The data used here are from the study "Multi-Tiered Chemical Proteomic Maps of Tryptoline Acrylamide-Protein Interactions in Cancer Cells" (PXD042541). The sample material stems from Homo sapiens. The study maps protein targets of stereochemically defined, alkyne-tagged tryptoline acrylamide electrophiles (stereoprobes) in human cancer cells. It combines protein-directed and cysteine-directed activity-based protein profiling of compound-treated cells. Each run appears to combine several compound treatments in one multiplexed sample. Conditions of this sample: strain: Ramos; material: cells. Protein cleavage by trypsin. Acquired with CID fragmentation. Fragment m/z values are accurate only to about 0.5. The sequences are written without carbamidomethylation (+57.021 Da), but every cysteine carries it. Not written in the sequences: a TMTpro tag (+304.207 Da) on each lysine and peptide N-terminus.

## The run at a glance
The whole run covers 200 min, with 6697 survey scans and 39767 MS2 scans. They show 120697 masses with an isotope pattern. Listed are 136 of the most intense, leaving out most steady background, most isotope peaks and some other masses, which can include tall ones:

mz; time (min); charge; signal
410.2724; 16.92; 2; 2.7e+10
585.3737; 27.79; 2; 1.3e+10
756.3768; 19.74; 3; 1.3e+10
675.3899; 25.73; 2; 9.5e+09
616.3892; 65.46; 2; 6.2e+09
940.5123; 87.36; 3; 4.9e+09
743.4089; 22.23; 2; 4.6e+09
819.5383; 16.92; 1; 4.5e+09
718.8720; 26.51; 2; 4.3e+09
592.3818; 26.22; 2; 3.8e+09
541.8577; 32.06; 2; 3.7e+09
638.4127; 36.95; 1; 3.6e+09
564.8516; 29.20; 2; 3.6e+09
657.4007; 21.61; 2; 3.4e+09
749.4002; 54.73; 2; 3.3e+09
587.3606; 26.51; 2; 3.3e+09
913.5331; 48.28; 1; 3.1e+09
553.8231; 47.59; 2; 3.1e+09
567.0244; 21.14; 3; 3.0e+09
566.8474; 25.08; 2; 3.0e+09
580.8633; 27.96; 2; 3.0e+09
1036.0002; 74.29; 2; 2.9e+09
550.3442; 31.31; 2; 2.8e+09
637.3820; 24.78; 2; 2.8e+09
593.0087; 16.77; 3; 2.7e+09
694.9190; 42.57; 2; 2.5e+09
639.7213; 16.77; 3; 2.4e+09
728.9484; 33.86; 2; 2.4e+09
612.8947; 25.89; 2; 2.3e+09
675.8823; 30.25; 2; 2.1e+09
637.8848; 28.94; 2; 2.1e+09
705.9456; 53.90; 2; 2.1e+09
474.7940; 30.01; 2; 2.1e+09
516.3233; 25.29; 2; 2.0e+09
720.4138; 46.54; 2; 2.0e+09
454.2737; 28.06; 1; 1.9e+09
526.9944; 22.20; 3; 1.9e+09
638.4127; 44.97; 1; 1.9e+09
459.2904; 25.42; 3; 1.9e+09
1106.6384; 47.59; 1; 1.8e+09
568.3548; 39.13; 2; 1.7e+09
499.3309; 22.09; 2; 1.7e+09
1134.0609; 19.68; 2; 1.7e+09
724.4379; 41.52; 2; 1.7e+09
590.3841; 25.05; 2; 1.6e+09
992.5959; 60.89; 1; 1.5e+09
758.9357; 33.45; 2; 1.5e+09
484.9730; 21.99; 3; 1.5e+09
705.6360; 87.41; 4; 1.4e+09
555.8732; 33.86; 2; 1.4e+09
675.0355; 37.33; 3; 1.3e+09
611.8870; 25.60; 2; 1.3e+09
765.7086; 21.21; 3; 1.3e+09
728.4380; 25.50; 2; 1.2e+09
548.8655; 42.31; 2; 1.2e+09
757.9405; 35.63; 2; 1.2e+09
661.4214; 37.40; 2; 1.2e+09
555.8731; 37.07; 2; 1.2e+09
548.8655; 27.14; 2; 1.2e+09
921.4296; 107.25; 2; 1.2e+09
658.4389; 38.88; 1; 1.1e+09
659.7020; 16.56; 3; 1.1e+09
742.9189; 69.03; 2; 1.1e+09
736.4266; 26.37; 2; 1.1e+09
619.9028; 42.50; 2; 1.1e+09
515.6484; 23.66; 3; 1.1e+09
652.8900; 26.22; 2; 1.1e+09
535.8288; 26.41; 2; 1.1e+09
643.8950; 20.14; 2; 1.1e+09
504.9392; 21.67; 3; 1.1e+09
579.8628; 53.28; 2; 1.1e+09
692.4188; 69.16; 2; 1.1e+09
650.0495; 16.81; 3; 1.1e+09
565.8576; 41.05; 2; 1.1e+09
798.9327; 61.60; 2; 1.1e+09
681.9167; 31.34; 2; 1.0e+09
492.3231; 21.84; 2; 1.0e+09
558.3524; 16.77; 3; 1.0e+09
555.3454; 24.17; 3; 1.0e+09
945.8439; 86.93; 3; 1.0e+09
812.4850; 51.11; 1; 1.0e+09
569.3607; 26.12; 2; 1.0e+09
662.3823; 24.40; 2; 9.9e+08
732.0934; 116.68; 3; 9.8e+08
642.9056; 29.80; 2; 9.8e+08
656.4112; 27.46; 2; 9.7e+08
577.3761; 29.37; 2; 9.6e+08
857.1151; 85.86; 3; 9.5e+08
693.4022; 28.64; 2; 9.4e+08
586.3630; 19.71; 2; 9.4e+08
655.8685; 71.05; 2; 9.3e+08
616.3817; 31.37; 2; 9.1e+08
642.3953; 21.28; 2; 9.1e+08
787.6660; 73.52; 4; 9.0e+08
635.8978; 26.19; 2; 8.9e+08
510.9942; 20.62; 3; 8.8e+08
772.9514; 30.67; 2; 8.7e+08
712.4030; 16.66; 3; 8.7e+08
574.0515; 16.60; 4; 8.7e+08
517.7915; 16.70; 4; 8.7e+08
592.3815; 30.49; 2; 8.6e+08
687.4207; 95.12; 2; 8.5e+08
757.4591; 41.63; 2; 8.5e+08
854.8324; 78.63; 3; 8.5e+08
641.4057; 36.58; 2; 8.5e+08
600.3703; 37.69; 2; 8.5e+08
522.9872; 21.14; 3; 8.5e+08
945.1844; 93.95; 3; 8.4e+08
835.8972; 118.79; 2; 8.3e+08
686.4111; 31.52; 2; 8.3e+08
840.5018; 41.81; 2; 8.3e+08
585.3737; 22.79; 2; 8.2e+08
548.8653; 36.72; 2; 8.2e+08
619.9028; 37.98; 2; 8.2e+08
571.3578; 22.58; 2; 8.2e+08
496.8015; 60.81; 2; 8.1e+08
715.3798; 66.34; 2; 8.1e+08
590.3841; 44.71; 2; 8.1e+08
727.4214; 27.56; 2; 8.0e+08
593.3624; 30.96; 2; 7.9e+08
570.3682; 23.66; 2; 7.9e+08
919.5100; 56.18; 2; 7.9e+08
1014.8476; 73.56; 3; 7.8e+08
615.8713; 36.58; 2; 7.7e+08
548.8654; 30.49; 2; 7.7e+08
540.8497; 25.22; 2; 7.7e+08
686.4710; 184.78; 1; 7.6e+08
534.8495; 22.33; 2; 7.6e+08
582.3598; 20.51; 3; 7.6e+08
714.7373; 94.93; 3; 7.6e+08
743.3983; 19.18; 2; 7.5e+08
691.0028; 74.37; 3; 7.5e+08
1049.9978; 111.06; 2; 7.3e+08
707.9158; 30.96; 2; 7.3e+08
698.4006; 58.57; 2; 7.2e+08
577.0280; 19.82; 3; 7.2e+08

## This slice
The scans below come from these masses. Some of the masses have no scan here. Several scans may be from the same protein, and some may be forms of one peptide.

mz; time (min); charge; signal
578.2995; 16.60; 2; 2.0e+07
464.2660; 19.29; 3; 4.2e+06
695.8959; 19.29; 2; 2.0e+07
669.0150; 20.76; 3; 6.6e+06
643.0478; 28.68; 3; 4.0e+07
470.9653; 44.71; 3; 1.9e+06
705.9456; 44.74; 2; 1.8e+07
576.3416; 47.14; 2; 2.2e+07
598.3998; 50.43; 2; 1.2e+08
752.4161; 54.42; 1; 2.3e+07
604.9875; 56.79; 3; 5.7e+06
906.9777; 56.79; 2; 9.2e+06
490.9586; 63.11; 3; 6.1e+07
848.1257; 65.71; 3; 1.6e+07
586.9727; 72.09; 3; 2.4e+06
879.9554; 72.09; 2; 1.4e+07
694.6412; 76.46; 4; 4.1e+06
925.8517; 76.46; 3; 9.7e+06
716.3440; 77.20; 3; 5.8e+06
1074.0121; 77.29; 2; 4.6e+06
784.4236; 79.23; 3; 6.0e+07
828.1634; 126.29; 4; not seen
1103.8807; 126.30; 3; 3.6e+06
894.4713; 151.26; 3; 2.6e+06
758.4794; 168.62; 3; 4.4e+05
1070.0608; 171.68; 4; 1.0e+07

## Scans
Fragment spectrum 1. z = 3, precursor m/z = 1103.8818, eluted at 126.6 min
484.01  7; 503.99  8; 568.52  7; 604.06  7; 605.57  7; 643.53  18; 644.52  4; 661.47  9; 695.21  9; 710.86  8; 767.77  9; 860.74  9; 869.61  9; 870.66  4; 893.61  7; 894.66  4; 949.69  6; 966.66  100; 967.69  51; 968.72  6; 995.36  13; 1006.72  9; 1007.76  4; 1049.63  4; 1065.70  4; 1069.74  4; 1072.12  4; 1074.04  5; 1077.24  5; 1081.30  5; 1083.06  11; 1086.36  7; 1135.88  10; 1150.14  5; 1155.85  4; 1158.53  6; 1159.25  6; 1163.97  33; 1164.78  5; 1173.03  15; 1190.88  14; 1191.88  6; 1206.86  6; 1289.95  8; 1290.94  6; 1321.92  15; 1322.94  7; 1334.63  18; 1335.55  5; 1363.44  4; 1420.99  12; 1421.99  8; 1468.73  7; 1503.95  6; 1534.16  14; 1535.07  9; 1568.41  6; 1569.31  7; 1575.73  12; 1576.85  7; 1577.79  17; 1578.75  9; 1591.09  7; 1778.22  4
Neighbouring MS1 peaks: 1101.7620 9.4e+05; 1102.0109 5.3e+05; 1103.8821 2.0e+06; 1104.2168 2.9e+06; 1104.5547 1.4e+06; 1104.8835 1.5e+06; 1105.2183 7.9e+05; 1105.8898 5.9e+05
Fragment assignments: y(8)^2 (484.01), b(6)^2 (503.99), b(3) (605.57), y(5) (643.53), y(5) M+1 (644.52), y(12)^2 (695.21), b(11)^2 (767.77), b(12)^2 (860.74), y(7) (869.61), y(7) M+1 (870.66), b(5) (893.61), b(5) M+1 (894.66), y(8)-17 (949.69), y(8) (966.66), y(8) M+1 (967.69), y(17)^2 (995.36), b(6) (1006.72), b(6) M+1 (1007.76), b(7) (1135.88), b(18)-18^2 (1163.97), b(18)^2 (1173.03), y(10) (1190.88), y(10) M+1 (1191.88), b(8) (1206.86), y(11) (1289.95), y(11) M+1 (1290.94), b(9) (1321.92), b(9) M+1 (1322.94), b(21)^2 (1334.63), b(10) (1420.99), b(10) M+1 (1421.99), y(13) (1503.95), b(11) (1534.16), b(11) M+1 (1535.07), y(14) (1591.09)
Plausible peptides:
* ATQCQLEADVLWSDVVSHPPEGPWQR (99%)
Source protein: DNA polymerase delta catalytic subunit (POLD1, P28340)

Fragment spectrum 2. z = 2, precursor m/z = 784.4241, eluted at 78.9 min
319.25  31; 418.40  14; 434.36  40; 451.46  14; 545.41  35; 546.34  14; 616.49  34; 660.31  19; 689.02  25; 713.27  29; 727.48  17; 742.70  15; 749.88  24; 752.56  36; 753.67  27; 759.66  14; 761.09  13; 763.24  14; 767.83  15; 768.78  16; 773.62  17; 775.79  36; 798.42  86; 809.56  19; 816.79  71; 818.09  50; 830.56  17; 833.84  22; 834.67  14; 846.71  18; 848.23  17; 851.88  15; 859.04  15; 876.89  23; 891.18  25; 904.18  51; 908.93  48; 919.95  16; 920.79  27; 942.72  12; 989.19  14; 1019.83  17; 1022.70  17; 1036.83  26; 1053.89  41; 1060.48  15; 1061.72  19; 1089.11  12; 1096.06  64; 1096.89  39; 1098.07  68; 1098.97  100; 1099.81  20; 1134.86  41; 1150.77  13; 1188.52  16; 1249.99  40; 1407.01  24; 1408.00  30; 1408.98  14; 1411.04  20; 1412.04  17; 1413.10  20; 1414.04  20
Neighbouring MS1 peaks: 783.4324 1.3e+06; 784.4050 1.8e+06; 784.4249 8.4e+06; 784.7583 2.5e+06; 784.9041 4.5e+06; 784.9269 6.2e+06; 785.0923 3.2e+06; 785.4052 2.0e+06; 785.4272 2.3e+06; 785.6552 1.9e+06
Fragment assignments: y(3) (319.25), b(1) (418.40), y(4) (434.36), b(4) (773.62), prec-18^2 (775.79), y(8) (908.93), b(5) (920.79), b(6) (1019.83), y(9) (1022.70), b(7) (1134.86), y(10) (1150.77), b(8) (1249.99)
Plausible peptides:
* LQNLFVDDSGR (99%)
Source protein: Tetratricopeptide repeat protein 27 (TTC27, Q6P3X3)

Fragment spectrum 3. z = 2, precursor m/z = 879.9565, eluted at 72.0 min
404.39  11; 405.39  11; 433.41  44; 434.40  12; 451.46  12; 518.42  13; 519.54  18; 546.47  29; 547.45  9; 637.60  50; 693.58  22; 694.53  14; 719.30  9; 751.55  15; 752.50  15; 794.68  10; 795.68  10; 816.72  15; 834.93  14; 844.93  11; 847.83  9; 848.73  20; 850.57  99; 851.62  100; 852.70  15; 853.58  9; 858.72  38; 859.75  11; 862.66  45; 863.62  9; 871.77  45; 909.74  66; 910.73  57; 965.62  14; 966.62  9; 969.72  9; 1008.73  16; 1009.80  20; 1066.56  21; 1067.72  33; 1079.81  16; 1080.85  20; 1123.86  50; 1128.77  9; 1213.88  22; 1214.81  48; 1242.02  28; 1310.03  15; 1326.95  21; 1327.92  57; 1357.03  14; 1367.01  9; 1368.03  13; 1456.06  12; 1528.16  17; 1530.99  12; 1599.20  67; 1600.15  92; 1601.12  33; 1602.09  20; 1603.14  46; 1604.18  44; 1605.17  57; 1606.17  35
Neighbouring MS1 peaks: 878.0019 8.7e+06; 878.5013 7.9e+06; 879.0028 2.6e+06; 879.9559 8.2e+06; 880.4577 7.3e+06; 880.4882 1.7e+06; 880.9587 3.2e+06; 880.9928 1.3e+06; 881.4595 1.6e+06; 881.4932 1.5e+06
Fragment assignments: b(1) (433.41), b(1) M+1 (434.40), a(2) (518.42), b(2) (546.47), b(2) M+1 (547.45), b(3) (693.58), y(7) (751.55), b(4) (794.68), y(8) (850.57), b(5) (909.74), y(9) (965.62), y(9) M+1 (966.62), b(6) (1008.73), y(10) (1066.56), b(7) (1079.81)
Plausible peptides:
* QLFTDVATGEMSR (99%)
Source protein: Tetratricopeptide repeat protein 27 (TTC27, Q6P3X3)

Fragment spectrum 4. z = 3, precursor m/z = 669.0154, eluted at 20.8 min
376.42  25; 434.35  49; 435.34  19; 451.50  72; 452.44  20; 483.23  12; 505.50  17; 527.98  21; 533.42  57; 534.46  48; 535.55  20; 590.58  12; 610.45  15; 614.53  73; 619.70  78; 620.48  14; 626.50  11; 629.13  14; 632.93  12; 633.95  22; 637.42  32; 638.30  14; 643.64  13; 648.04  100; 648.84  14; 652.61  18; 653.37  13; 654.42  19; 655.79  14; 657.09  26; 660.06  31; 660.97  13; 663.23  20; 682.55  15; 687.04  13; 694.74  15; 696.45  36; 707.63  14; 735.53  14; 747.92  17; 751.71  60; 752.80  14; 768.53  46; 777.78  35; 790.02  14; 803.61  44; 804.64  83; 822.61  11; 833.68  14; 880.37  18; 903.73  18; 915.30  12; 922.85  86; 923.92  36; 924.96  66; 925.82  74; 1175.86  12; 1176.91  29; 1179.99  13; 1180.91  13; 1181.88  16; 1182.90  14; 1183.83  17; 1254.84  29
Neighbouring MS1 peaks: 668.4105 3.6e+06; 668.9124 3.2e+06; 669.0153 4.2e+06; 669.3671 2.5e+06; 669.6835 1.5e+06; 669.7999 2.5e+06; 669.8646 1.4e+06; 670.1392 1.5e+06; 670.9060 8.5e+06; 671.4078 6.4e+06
Fragment assignments: y(3)^2 (376.42), y(1) (451.50), b(7)^2 (527.98), y(2) (614.53), y(8)^2 (619.70), prec-18^3 (663.23), b(10)^2 (696.45), y(3) (751.71), y(3) M+1 (752.80), b(4) (768.53), y(11)^2 (777.78), y(4)-18 (804.64), y(4) (822.61), b(8) (1183.83), b(9) (1254.84)
Plausible peptides:
* FNSDSQAEAHYK (99%)
Source protein: Zinc finger protein 385B (ZNF385B, Q569K4)

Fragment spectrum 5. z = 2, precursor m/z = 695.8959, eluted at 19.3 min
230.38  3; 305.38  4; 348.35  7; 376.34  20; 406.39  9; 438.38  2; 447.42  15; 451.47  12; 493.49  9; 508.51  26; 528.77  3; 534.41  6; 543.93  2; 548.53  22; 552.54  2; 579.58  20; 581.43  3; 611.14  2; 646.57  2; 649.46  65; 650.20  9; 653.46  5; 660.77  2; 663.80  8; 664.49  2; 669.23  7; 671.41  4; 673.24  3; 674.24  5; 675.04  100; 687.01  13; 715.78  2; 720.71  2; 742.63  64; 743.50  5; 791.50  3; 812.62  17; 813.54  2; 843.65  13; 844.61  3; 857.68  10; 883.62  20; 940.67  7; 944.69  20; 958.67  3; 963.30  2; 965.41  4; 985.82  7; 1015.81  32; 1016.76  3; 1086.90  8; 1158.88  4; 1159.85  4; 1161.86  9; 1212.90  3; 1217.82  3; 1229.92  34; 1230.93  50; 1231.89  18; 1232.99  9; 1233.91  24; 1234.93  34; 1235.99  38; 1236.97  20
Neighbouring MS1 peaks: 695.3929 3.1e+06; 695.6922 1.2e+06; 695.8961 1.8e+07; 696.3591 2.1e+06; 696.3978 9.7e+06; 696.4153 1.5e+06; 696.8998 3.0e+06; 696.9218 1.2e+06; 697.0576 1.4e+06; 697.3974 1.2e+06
Fragment assignments: a(1) (348.35), b(1) (376.34), b(2) (447.42), y(1) (451.47), y(2) (508.51), b(3) (534.41), y(3) (579.58), b(4) (649.46), prec-18^2 (687.01), y(4) (742.63), y(4) M+1 (743.50), b(5) (812.62), b(5) M+1 (813.54), y(5) (857.68), b(6) (883.62), b(7) (940.67), y(6) (944.69), y(7) (1015.81), y(7) M+1 (1016.76)
Plausible peptides:
* AASDYAGK (99%)
Source protein: DNA polymerase delta catalytic subunit (POLD1, P28340)

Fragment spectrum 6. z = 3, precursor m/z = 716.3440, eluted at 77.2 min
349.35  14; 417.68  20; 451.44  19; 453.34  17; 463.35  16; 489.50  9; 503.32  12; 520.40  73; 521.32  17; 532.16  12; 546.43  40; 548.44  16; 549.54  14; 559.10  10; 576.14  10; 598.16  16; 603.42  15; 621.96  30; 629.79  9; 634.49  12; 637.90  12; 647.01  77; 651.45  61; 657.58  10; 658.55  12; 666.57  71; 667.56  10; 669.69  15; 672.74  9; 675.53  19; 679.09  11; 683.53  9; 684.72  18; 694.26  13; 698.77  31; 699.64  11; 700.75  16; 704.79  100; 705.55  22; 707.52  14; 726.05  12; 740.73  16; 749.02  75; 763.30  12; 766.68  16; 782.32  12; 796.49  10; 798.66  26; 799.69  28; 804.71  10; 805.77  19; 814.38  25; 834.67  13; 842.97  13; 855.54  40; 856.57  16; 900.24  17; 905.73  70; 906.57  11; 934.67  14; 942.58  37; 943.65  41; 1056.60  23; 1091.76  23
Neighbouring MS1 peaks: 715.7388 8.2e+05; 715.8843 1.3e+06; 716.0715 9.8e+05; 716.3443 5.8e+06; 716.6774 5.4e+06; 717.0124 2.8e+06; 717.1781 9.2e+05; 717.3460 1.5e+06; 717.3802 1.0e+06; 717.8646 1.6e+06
Fragment assignments: y(3) (349.35), y(4) (463.35), b(2) (489.50), y(5)-17 (503.32), y(5) (520.40), y(5) M+1 (521.32), b(8)^2 (603.42), y(11)^2 (621.96), b(9)^2 (647.01), y(6) (651.45), y(12)^2 (657.58), b(10)-18^2 (666.57), b(10)^2 (675.53), b(11)^2 (749.02), b(5) (834.67), b(13)^2 (842.97), y(8) (855.54), y(8) M+1 (856.57), b(14)^2 (900.24), b(6) (905.73), b(6) M+1 (906.57), y(9) (942.58), b(15)^2 (943.65), y(10) (1056.60), b(7) (1091.76)
Plausible peptides:
* ALSEEAWNSGFMGNSSR (99%)
Source protein: Isoform 3 of Ligand-dependent corepressor (LCOR, Q96JN0-3)

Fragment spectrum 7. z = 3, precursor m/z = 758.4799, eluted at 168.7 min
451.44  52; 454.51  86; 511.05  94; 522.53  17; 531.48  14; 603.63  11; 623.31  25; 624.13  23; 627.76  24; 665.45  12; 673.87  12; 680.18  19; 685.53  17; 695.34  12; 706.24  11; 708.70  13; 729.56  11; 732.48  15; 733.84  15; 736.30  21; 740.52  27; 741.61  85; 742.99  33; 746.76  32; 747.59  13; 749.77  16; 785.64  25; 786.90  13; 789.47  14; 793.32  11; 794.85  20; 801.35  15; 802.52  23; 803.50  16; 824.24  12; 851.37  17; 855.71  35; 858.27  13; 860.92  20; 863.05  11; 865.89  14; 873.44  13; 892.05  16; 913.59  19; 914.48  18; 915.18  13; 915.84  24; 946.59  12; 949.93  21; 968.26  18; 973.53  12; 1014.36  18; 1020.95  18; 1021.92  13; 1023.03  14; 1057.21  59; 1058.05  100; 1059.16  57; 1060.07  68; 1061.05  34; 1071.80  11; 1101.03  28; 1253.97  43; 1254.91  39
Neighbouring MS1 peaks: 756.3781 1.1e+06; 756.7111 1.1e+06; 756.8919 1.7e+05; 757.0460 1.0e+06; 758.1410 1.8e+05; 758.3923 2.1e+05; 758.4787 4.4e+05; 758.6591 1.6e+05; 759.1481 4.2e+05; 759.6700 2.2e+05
Fragment assignments: b(3)^2 (454.51), b(4)^2 (511.05), y(11)^2 (627.76), b(7)^2 (680.18), y(13)^2 (740.52), b(2) (794.85), b(9)^2 (801.35), y(7) (802.52), b(10)^2 (858.27), y(8) (915.84), b(4) (1020.95), b(4) M+1 (1021.92), y(11) (1253.97), y(11) M+1 (1254.91)
Plausible peptides:
* KGLLPQILENLLSAR (99%)
Source protein: DNA polymerase delta catalytic subunit (POLD1, P28340)

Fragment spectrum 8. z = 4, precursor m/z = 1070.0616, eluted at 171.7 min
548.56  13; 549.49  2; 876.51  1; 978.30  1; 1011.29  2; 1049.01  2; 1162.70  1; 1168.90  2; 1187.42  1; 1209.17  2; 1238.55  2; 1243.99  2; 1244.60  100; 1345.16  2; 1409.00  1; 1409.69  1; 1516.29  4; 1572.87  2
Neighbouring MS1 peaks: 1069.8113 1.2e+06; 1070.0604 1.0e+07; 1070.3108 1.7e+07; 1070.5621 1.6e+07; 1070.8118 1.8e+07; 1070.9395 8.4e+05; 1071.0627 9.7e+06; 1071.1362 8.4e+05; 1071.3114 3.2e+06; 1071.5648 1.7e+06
Fragment assignments: y(2) (548.56), y(2) M+1 (549.49), y(5) (876.51), b(17)^2 (1011.29)
Plausible peptides:
* VVDNPIYLSDMGAALTGAESHELQDVLEETNIPK (60%)
Source protein: Lon protease homolog, mitochondrial (LONP1, P36776), if the peptide is right

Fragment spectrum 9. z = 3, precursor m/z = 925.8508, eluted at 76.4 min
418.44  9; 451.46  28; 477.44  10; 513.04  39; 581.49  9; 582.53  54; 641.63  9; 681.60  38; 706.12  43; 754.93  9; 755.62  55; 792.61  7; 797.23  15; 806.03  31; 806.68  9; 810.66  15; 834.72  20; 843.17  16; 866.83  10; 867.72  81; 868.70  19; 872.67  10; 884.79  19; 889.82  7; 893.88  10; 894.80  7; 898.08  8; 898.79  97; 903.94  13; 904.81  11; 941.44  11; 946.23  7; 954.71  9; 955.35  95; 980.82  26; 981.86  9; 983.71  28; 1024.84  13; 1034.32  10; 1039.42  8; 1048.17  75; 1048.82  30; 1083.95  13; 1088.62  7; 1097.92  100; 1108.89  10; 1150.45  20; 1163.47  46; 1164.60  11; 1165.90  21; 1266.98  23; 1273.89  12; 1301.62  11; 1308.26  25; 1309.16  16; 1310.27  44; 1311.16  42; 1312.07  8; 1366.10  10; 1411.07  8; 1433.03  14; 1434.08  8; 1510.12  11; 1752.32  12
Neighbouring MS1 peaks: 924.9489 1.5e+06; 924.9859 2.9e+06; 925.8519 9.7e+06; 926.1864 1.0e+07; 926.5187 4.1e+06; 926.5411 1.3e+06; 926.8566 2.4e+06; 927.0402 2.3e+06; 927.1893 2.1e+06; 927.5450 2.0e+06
Fragment assignments: y(1) (451.46), b(2) (477.44), b(4)^2 (513.04), y(2) (582.53), b(7)^2 (641.63), y(3) (681.60), b(8)^2 (706.12), b(9)^2 (755.62), y(4)-18 (792.61), b(10)-18^2 (797.23), y(4) (810.66), b(11)^2 (834.72), y(5) (867.72), y(5) M+1 (868.70), b(12)-18^2 (889.82), b(12)^2 (898.79), b(13)-18^2 (946.23), b(13)^2 (955.35), y(6) (980.82), y(6) M+1 (981.86), b(14)^2 (983.71), b(4) (1024.84), b(15)-18^2 (1039.42), b(15)^2 (1048.17), b(16)-18^2 (1088.62), b(16)^2 (1097.92), y(7) (1108.89), y(16)^2 (1150.45), b(17)^2 (1163.47), y(8) (1165.90), y(9) (1266.98), y(10) (1366.10), b(8) (1411.07), b(9) (1510.12)
Plausible peptides:
* GDKDGSLEVTGQLGEVMK (99%)
Source protein: Lon protease homolog, mitochondrial (LONP1, P36776)

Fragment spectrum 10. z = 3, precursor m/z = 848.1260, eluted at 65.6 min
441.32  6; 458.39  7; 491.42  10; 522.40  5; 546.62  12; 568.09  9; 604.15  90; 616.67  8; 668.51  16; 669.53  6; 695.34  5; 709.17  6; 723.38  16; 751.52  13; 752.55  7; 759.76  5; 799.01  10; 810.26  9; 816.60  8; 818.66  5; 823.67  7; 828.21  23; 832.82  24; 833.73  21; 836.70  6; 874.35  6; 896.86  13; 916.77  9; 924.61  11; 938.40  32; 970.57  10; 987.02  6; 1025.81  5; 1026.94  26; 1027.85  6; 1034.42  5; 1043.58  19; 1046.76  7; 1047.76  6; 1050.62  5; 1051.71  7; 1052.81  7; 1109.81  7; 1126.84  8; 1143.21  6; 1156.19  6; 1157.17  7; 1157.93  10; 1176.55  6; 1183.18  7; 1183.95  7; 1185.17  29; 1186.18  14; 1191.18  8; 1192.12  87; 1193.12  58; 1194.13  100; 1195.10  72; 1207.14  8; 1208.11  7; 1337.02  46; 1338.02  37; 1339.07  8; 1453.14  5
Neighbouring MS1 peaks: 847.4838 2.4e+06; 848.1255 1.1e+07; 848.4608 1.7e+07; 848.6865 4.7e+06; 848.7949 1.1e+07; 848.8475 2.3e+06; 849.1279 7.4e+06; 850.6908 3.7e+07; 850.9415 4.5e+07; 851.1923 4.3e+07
Fragment assignments: y(4)-17 (441.32), y(4) (458.39), b(2) (491.42), b(7)^2 (546.62), b(8)^2 (604.15), y(6) (668.51), y(6) M+1 (669.53), b(10)^2 (709.17), b(4) (751.52), b(4) M+1 (752.55), b(11)^2 (759.76), b(12)^2 (810.26), b(14)^2 (874.35), y(17)^2 (896.86), y(9) (924.61), b(15)^2 (938.40), y(19)^2 (1026.94), y(11) (1126.84), y(13) (1337.02), y(13) M+1 (1338.02)
Plausible peptides:
* GEIFPSRDPITTAGQPLPGER (99%)
Source protein: Isoform 3 of Ligand-dependent corepressor (LCOR, Q96JN0-3)

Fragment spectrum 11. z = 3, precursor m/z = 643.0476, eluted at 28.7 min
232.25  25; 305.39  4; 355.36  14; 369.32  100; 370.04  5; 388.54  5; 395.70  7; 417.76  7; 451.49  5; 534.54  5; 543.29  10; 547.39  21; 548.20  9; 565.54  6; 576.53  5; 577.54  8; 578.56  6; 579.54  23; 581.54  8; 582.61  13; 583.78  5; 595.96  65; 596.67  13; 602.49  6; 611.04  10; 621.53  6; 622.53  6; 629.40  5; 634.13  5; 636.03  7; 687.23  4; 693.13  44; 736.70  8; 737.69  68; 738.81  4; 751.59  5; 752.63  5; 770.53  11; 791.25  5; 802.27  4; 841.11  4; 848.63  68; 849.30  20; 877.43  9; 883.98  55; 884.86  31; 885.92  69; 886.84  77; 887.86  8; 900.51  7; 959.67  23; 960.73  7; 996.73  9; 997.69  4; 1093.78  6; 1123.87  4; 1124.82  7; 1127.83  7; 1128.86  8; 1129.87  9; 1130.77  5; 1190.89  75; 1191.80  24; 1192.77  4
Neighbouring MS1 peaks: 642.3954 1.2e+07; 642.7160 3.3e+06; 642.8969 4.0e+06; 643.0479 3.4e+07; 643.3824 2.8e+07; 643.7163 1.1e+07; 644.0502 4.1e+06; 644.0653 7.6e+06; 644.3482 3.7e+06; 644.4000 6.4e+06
Fragment assignments: y(2) (232.25), b(1)^2 (369.32), y(5) (543.29), y(10)^2 (547.39), b(5)^2 (579.54), y(11)^2 (595.96), b(6)^2 (636.03), b(7)^2 (693.13), b(1) (737.69), b(1) M+1 (738.81), y(7) (770.53), b(9)^2 (791.25), b(10)^2 (848.63), b(11)^2 (877.43), y(9) (996.73), y(9) M+1 (997.69), y(10) (1093.78), a(5) (1129.87), y(11) (1190.89), y(11) M+1 (1191.80)
Plausible peptides:
* KPPPEINPVDGR (99%)
Source protein: Isoform 3 of Ligand-dependent corepressor (LCOR, Q96JN0-3)

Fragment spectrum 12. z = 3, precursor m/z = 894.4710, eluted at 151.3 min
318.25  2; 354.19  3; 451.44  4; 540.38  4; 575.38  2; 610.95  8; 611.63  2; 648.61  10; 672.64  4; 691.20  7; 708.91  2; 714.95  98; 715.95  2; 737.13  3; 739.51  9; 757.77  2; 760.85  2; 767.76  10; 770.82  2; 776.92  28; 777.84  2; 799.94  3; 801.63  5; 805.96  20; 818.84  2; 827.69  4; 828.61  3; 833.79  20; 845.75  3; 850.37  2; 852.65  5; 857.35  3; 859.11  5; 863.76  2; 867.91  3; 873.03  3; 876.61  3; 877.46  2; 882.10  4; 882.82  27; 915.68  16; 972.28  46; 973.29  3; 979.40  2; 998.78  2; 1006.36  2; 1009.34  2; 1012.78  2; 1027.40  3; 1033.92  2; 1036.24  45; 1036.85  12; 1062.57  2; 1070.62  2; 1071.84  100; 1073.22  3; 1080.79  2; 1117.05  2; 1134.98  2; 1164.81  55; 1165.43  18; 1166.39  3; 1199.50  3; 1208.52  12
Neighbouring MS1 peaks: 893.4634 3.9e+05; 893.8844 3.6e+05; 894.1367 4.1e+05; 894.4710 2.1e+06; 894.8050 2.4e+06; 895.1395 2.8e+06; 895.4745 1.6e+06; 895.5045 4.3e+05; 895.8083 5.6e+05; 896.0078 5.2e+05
Fragment assignments: y(3) (354.19), y(4) (540.38), b(6)^2 (672.64), b(7)^2 (737.13), y(6) (739.51), b(8)^2 (801.63), y(7) (852.65), b(9)^2 (859.11), b(10)^2 (915.68), b(11)^2 (972.28), b(12)^2 (1036.24), b(13)^2 (1071.84), y(9) (1080.79), b(14)^2 (1164.81), b(15)^2 (1208.52)
Plausible peptides:
* VQSYEKEEDLLQAWSTF (99%)
Source protein: DNA polymerase delta catalytic subunit (POLD1, P28340)

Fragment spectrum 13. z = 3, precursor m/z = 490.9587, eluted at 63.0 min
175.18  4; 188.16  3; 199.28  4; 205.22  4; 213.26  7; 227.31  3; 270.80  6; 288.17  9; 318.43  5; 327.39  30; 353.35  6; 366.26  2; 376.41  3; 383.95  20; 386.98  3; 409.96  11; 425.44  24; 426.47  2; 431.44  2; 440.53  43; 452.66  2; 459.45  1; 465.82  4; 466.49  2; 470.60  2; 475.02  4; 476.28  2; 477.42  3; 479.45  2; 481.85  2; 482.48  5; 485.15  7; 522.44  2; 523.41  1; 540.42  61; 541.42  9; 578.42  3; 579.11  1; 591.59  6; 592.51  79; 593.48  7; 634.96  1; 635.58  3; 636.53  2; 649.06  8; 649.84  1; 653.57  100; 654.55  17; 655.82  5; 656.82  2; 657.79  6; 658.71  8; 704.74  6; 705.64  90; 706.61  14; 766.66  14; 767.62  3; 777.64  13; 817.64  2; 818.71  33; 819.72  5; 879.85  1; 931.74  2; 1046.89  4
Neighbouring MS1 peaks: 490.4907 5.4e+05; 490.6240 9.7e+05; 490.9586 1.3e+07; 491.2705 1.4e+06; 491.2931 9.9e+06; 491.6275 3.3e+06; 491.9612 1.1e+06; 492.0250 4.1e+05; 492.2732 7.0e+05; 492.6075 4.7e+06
Fragment assignments: y(1) (175.18), y(4)^2 (270.80), y(5)-18^2 (318.43), y(5)^2 (327.39), b(1) (376.41), y(6)^2 (383.95), b(5)^2 (409.96), y(3) (425.44), y(3) M+1 (426.47), y(7)^2 (440.53), b(6)^2 (466.49), b(2) (477.42), y(4) (540.42), y(4) M+1 (541.42), b(3) or b(8)^2 (592.51), b(9)^2 (649.06), y(5) (653.57), y(5) M+1 (654.55), b(4) (705.64), b(4) M+1 (706.61), y(6) (766.66), y(6) M+1 (767.62), b(5) (818.71), b(5) M+1 (819.72), b(6) (931.74), b(7) (1046.89)
Plausible peptides:
* ATDLILDHIR (99%)
Source protein: Peptidyl-tRNA hydrolase (PTRH1, Q86Y79)

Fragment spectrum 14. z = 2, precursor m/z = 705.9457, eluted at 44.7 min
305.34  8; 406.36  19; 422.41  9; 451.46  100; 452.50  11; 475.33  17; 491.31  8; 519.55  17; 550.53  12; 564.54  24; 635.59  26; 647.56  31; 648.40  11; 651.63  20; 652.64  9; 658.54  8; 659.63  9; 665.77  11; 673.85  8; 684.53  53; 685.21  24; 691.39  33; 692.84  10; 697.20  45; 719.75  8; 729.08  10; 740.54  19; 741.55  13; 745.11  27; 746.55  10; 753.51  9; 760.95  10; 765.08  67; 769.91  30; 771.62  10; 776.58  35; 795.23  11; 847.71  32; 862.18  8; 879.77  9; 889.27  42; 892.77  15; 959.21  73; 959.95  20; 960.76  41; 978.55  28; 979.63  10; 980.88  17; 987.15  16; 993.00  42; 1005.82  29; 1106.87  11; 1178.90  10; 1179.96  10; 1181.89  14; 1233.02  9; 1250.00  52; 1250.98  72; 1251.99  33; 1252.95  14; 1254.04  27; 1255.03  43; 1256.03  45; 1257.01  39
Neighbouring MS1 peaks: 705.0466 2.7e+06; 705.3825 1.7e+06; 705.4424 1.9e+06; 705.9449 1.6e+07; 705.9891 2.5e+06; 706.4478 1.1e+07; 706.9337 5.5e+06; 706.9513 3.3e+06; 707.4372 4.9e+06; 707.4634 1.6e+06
Fragment assignments: b(1) (406.36), y(1) (451.46), y(1) M+1 (452.50), a(2) (491.31), b(2) (519.55), y(2) (564.54), y(3) (635.59), b(3) (647.56), b(3) M+1 (648.40), prec-18^2 (697.20), b(4) (776.58), b(5) (847.71), y(5) (892.77), b(6) (960.76), y(6) (1005.82)
Plausible peptides:
* TLQEALK (95%)
Source protein: Tetratricopeptide repeat protein 27 (TTC27, Q6P3X3) (or a close relative)

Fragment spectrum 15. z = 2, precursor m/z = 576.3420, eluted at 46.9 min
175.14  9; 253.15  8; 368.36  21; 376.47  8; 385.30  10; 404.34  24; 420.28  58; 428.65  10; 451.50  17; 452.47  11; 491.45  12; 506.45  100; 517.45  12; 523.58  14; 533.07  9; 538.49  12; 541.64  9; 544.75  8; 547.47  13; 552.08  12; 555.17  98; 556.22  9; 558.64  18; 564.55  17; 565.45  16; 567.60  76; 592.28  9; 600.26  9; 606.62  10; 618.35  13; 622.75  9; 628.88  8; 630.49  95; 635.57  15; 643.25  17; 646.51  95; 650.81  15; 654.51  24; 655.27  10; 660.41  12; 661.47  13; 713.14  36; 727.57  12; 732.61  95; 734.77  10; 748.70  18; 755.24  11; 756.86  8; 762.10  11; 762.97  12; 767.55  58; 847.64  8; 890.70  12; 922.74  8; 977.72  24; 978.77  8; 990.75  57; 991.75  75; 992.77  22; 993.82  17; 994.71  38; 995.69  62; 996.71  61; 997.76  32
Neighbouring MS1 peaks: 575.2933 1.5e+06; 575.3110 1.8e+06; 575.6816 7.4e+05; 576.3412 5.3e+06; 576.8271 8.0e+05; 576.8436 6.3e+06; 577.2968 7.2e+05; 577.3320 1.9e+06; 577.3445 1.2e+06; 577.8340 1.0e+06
Fragment assignments: y(1) (175.14), y(3)-17 (368.36), y(3) (385.30), b(1) (420.28), b(2) (491.45), prec-18^2 (567.60), b(3) (654.51), y(5) (661.47), y(6) (732.61), b(4) (767.55), b(5)-17 (847.64), b(6) (977.72), b(6) M+1 (978.77)
Plausible peptides:
* DAYLPLR (90%)
Source protein: DNA polymerase delta catalytic subunit (POLD1, P28340)

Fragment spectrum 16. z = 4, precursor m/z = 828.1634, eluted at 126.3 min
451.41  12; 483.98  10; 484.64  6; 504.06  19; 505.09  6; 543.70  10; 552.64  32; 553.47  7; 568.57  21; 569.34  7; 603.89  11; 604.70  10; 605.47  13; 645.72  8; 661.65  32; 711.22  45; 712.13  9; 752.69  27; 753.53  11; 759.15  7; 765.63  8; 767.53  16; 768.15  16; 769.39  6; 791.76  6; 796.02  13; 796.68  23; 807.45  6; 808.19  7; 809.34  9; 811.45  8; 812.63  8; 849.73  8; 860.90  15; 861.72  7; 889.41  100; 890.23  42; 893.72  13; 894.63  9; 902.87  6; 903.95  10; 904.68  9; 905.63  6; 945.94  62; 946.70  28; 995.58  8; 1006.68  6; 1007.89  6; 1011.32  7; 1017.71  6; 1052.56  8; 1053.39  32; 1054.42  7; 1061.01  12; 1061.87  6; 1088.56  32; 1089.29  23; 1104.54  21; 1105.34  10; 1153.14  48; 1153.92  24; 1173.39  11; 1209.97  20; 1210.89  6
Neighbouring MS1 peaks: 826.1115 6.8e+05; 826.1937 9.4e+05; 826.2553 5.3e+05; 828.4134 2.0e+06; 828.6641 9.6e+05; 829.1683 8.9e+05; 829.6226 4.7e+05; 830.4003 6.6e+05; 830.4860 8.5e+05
The same neutral mass as scan 1, in a different charge state and at about the same time. Shared peaks include scan 1's b(3), b(6) and y(8)^2.
Fragment assignments: y(8)^2 (483.98), y(9)^2 (552.64), b(3) (605.47), y(13)^2 (752.69), y(14)^2 (796.02), y(15)^2 (889.41), b(13)^2 (903.95), y(16)^2 (945.94), b(6) (1006.68), y(18)^2 (1052.56), b(16)^2 (1061.01), b(17)^2 (1104.54)
Plausible peptides:
* ATQCQLEADVLWSDVVSHPPEGPWQR (90%)
Source protein: DNA polymerase delta catalytic subunit (POLD1, P28340)

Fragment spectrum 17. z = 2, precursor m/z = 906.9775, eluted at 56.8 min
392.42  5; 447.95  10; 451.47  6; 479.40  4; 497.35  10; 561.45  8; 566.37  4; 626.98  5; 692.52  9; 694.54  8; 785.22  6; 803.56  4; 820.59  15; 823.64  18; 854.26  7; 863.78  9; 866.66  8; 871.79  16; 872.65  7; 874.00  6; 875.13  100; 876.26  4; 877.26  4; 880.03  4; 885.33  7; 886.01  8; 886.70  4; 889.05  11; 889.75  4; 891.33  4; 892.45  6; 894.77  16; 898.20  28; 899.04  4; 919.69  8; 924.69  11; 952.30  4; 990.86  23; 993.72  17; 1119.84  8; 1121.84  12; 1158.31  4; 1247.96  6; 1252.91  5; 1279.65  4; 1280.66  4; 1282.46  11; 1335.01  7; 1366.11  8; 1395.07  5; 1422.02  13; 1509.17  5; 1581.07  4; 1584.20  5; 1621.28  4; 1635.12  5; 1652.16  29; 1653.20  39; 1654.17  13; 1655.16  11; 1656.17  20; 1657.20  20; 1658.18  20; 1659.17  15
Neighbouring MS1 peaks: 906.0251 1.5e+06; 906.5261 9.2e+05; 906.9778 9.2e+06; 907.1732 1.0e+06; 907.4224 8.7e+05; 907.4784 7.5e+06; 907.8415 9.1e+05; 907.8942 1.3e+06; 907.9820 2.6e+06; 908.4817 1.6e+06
Fragment assignments: b(1) (392.42), a(2) (451.47), b(2) (479.40), y(5) (561.45), b(3) (566.37), y(6) (692.52), b(4) (694.54), y(7)-17 (803.56), y(7) (820.59), b(5) (823.64), a(6) (866.66), b(6) (894.77), prec-18^2 (898.20), y(8) (919.69), y(9) (990.86), b(7) (993.72), y(10) (1119.84), b(8) (1121.84), y(11) (1247.96), b(9) (1252.91), y(12) (1335.01), b(10) (1366.11), y(13) (1422.02)
Plausible peptides:
* SSSQEAVQMLSSVR (99%)
Source protein: Tetratricopeptide repeat protein 27 (TTC27, Q6P3X3)

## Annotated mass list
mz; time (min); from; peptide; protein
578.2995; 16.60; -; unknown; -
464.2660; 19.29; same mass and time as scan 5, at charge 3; AASDYAGK; POLD1
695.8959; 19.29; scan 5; AASDYAGK; POLD1
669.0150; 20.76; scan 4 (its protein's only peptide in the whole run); FNSDSQAEAHYK; ZNF385B (rests on one peptide)
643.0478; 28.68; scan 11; KPPPEINPVDGR; LCOR
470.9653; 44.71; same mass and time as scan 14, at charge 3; TLQEALK; TTC27 (or a close relative)
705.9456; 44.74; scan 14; TLQEALK; TTC27 (or a close relative)
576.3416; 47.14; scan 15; DAYLPLR; POLD1
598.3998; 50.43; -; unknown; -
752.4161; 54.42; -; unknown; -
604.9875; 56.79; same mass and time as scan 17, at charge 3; SSSQEAVQMLSSVR; TTC27
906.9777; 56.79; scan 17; SSSQEAVQMLSSVR; TTC27
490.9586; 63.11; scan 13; ATDLILDHIR; PTRH1
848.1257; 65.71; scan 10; GEIFPSRDPITTAGQPLPGER; LCOR
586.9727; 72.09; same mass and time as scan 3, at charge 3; QLFTDVATGEMSR; TTC27
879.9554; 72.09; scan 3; QLFTDVATGEMSR; TTC27
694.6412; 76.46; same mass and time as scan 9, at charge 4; GDKDGSLEVTGQLGEVMK; LONP1
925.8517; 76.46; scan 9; GDKDGSLEVTGQLGEVMK; LONP1
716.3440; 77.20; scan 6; ALSEEAWNSGFMGNSSR; LCOR
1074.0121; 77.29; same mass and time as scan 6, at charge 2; ALSEEAWNSGFMGNSSR; LCOR
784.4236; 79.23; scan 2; LQNLFVDDSGR; TTC27
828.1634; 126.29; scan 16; ATQCQLEADVLWSDVVSHPPEGPWQR; POLD1
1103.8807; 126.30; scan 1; ATQCQLEADVLWSDVVSHPPEGPWQR; POLD1
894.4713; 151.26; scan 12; VQSYEKEEDLLQAWSTF; POLD1
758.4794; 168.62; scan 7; KGLLPQILENLLSAR; POLD1
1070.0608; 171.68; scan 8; VVDNPIYLSDMGAALTGAESHELQDVLEETNIPK (uncertain); LONP1, if the peptide is right

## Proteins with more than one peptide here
- Scans 1, 5, 7, 12, 15 and 16: 5 peptides of DNA polymerase delta catalytic subunit (POLD1, P28340). These scans cover residues 281-306, 368-384, 515-521, 653-667 and 890-897 of its 1107 residues.
- Scans 2, 3, 14 and 17: 4 peptides of Tetratricopeptide repeat protein 27 (TTC27, Q6P3X3). These scans cover residues 217-227, 617-623, 779-792 and 804-816 of its 843 residues. 1 of the peptides could also come from a close relative.
- Scans 6, 10 and 11: 3 peptides of Isoform 3 of Ligand-dependent corepressor (LCOR, Q96JN0-3). These scans cover residues 225-236, 346-362 and 925-945 of its 1557 residues.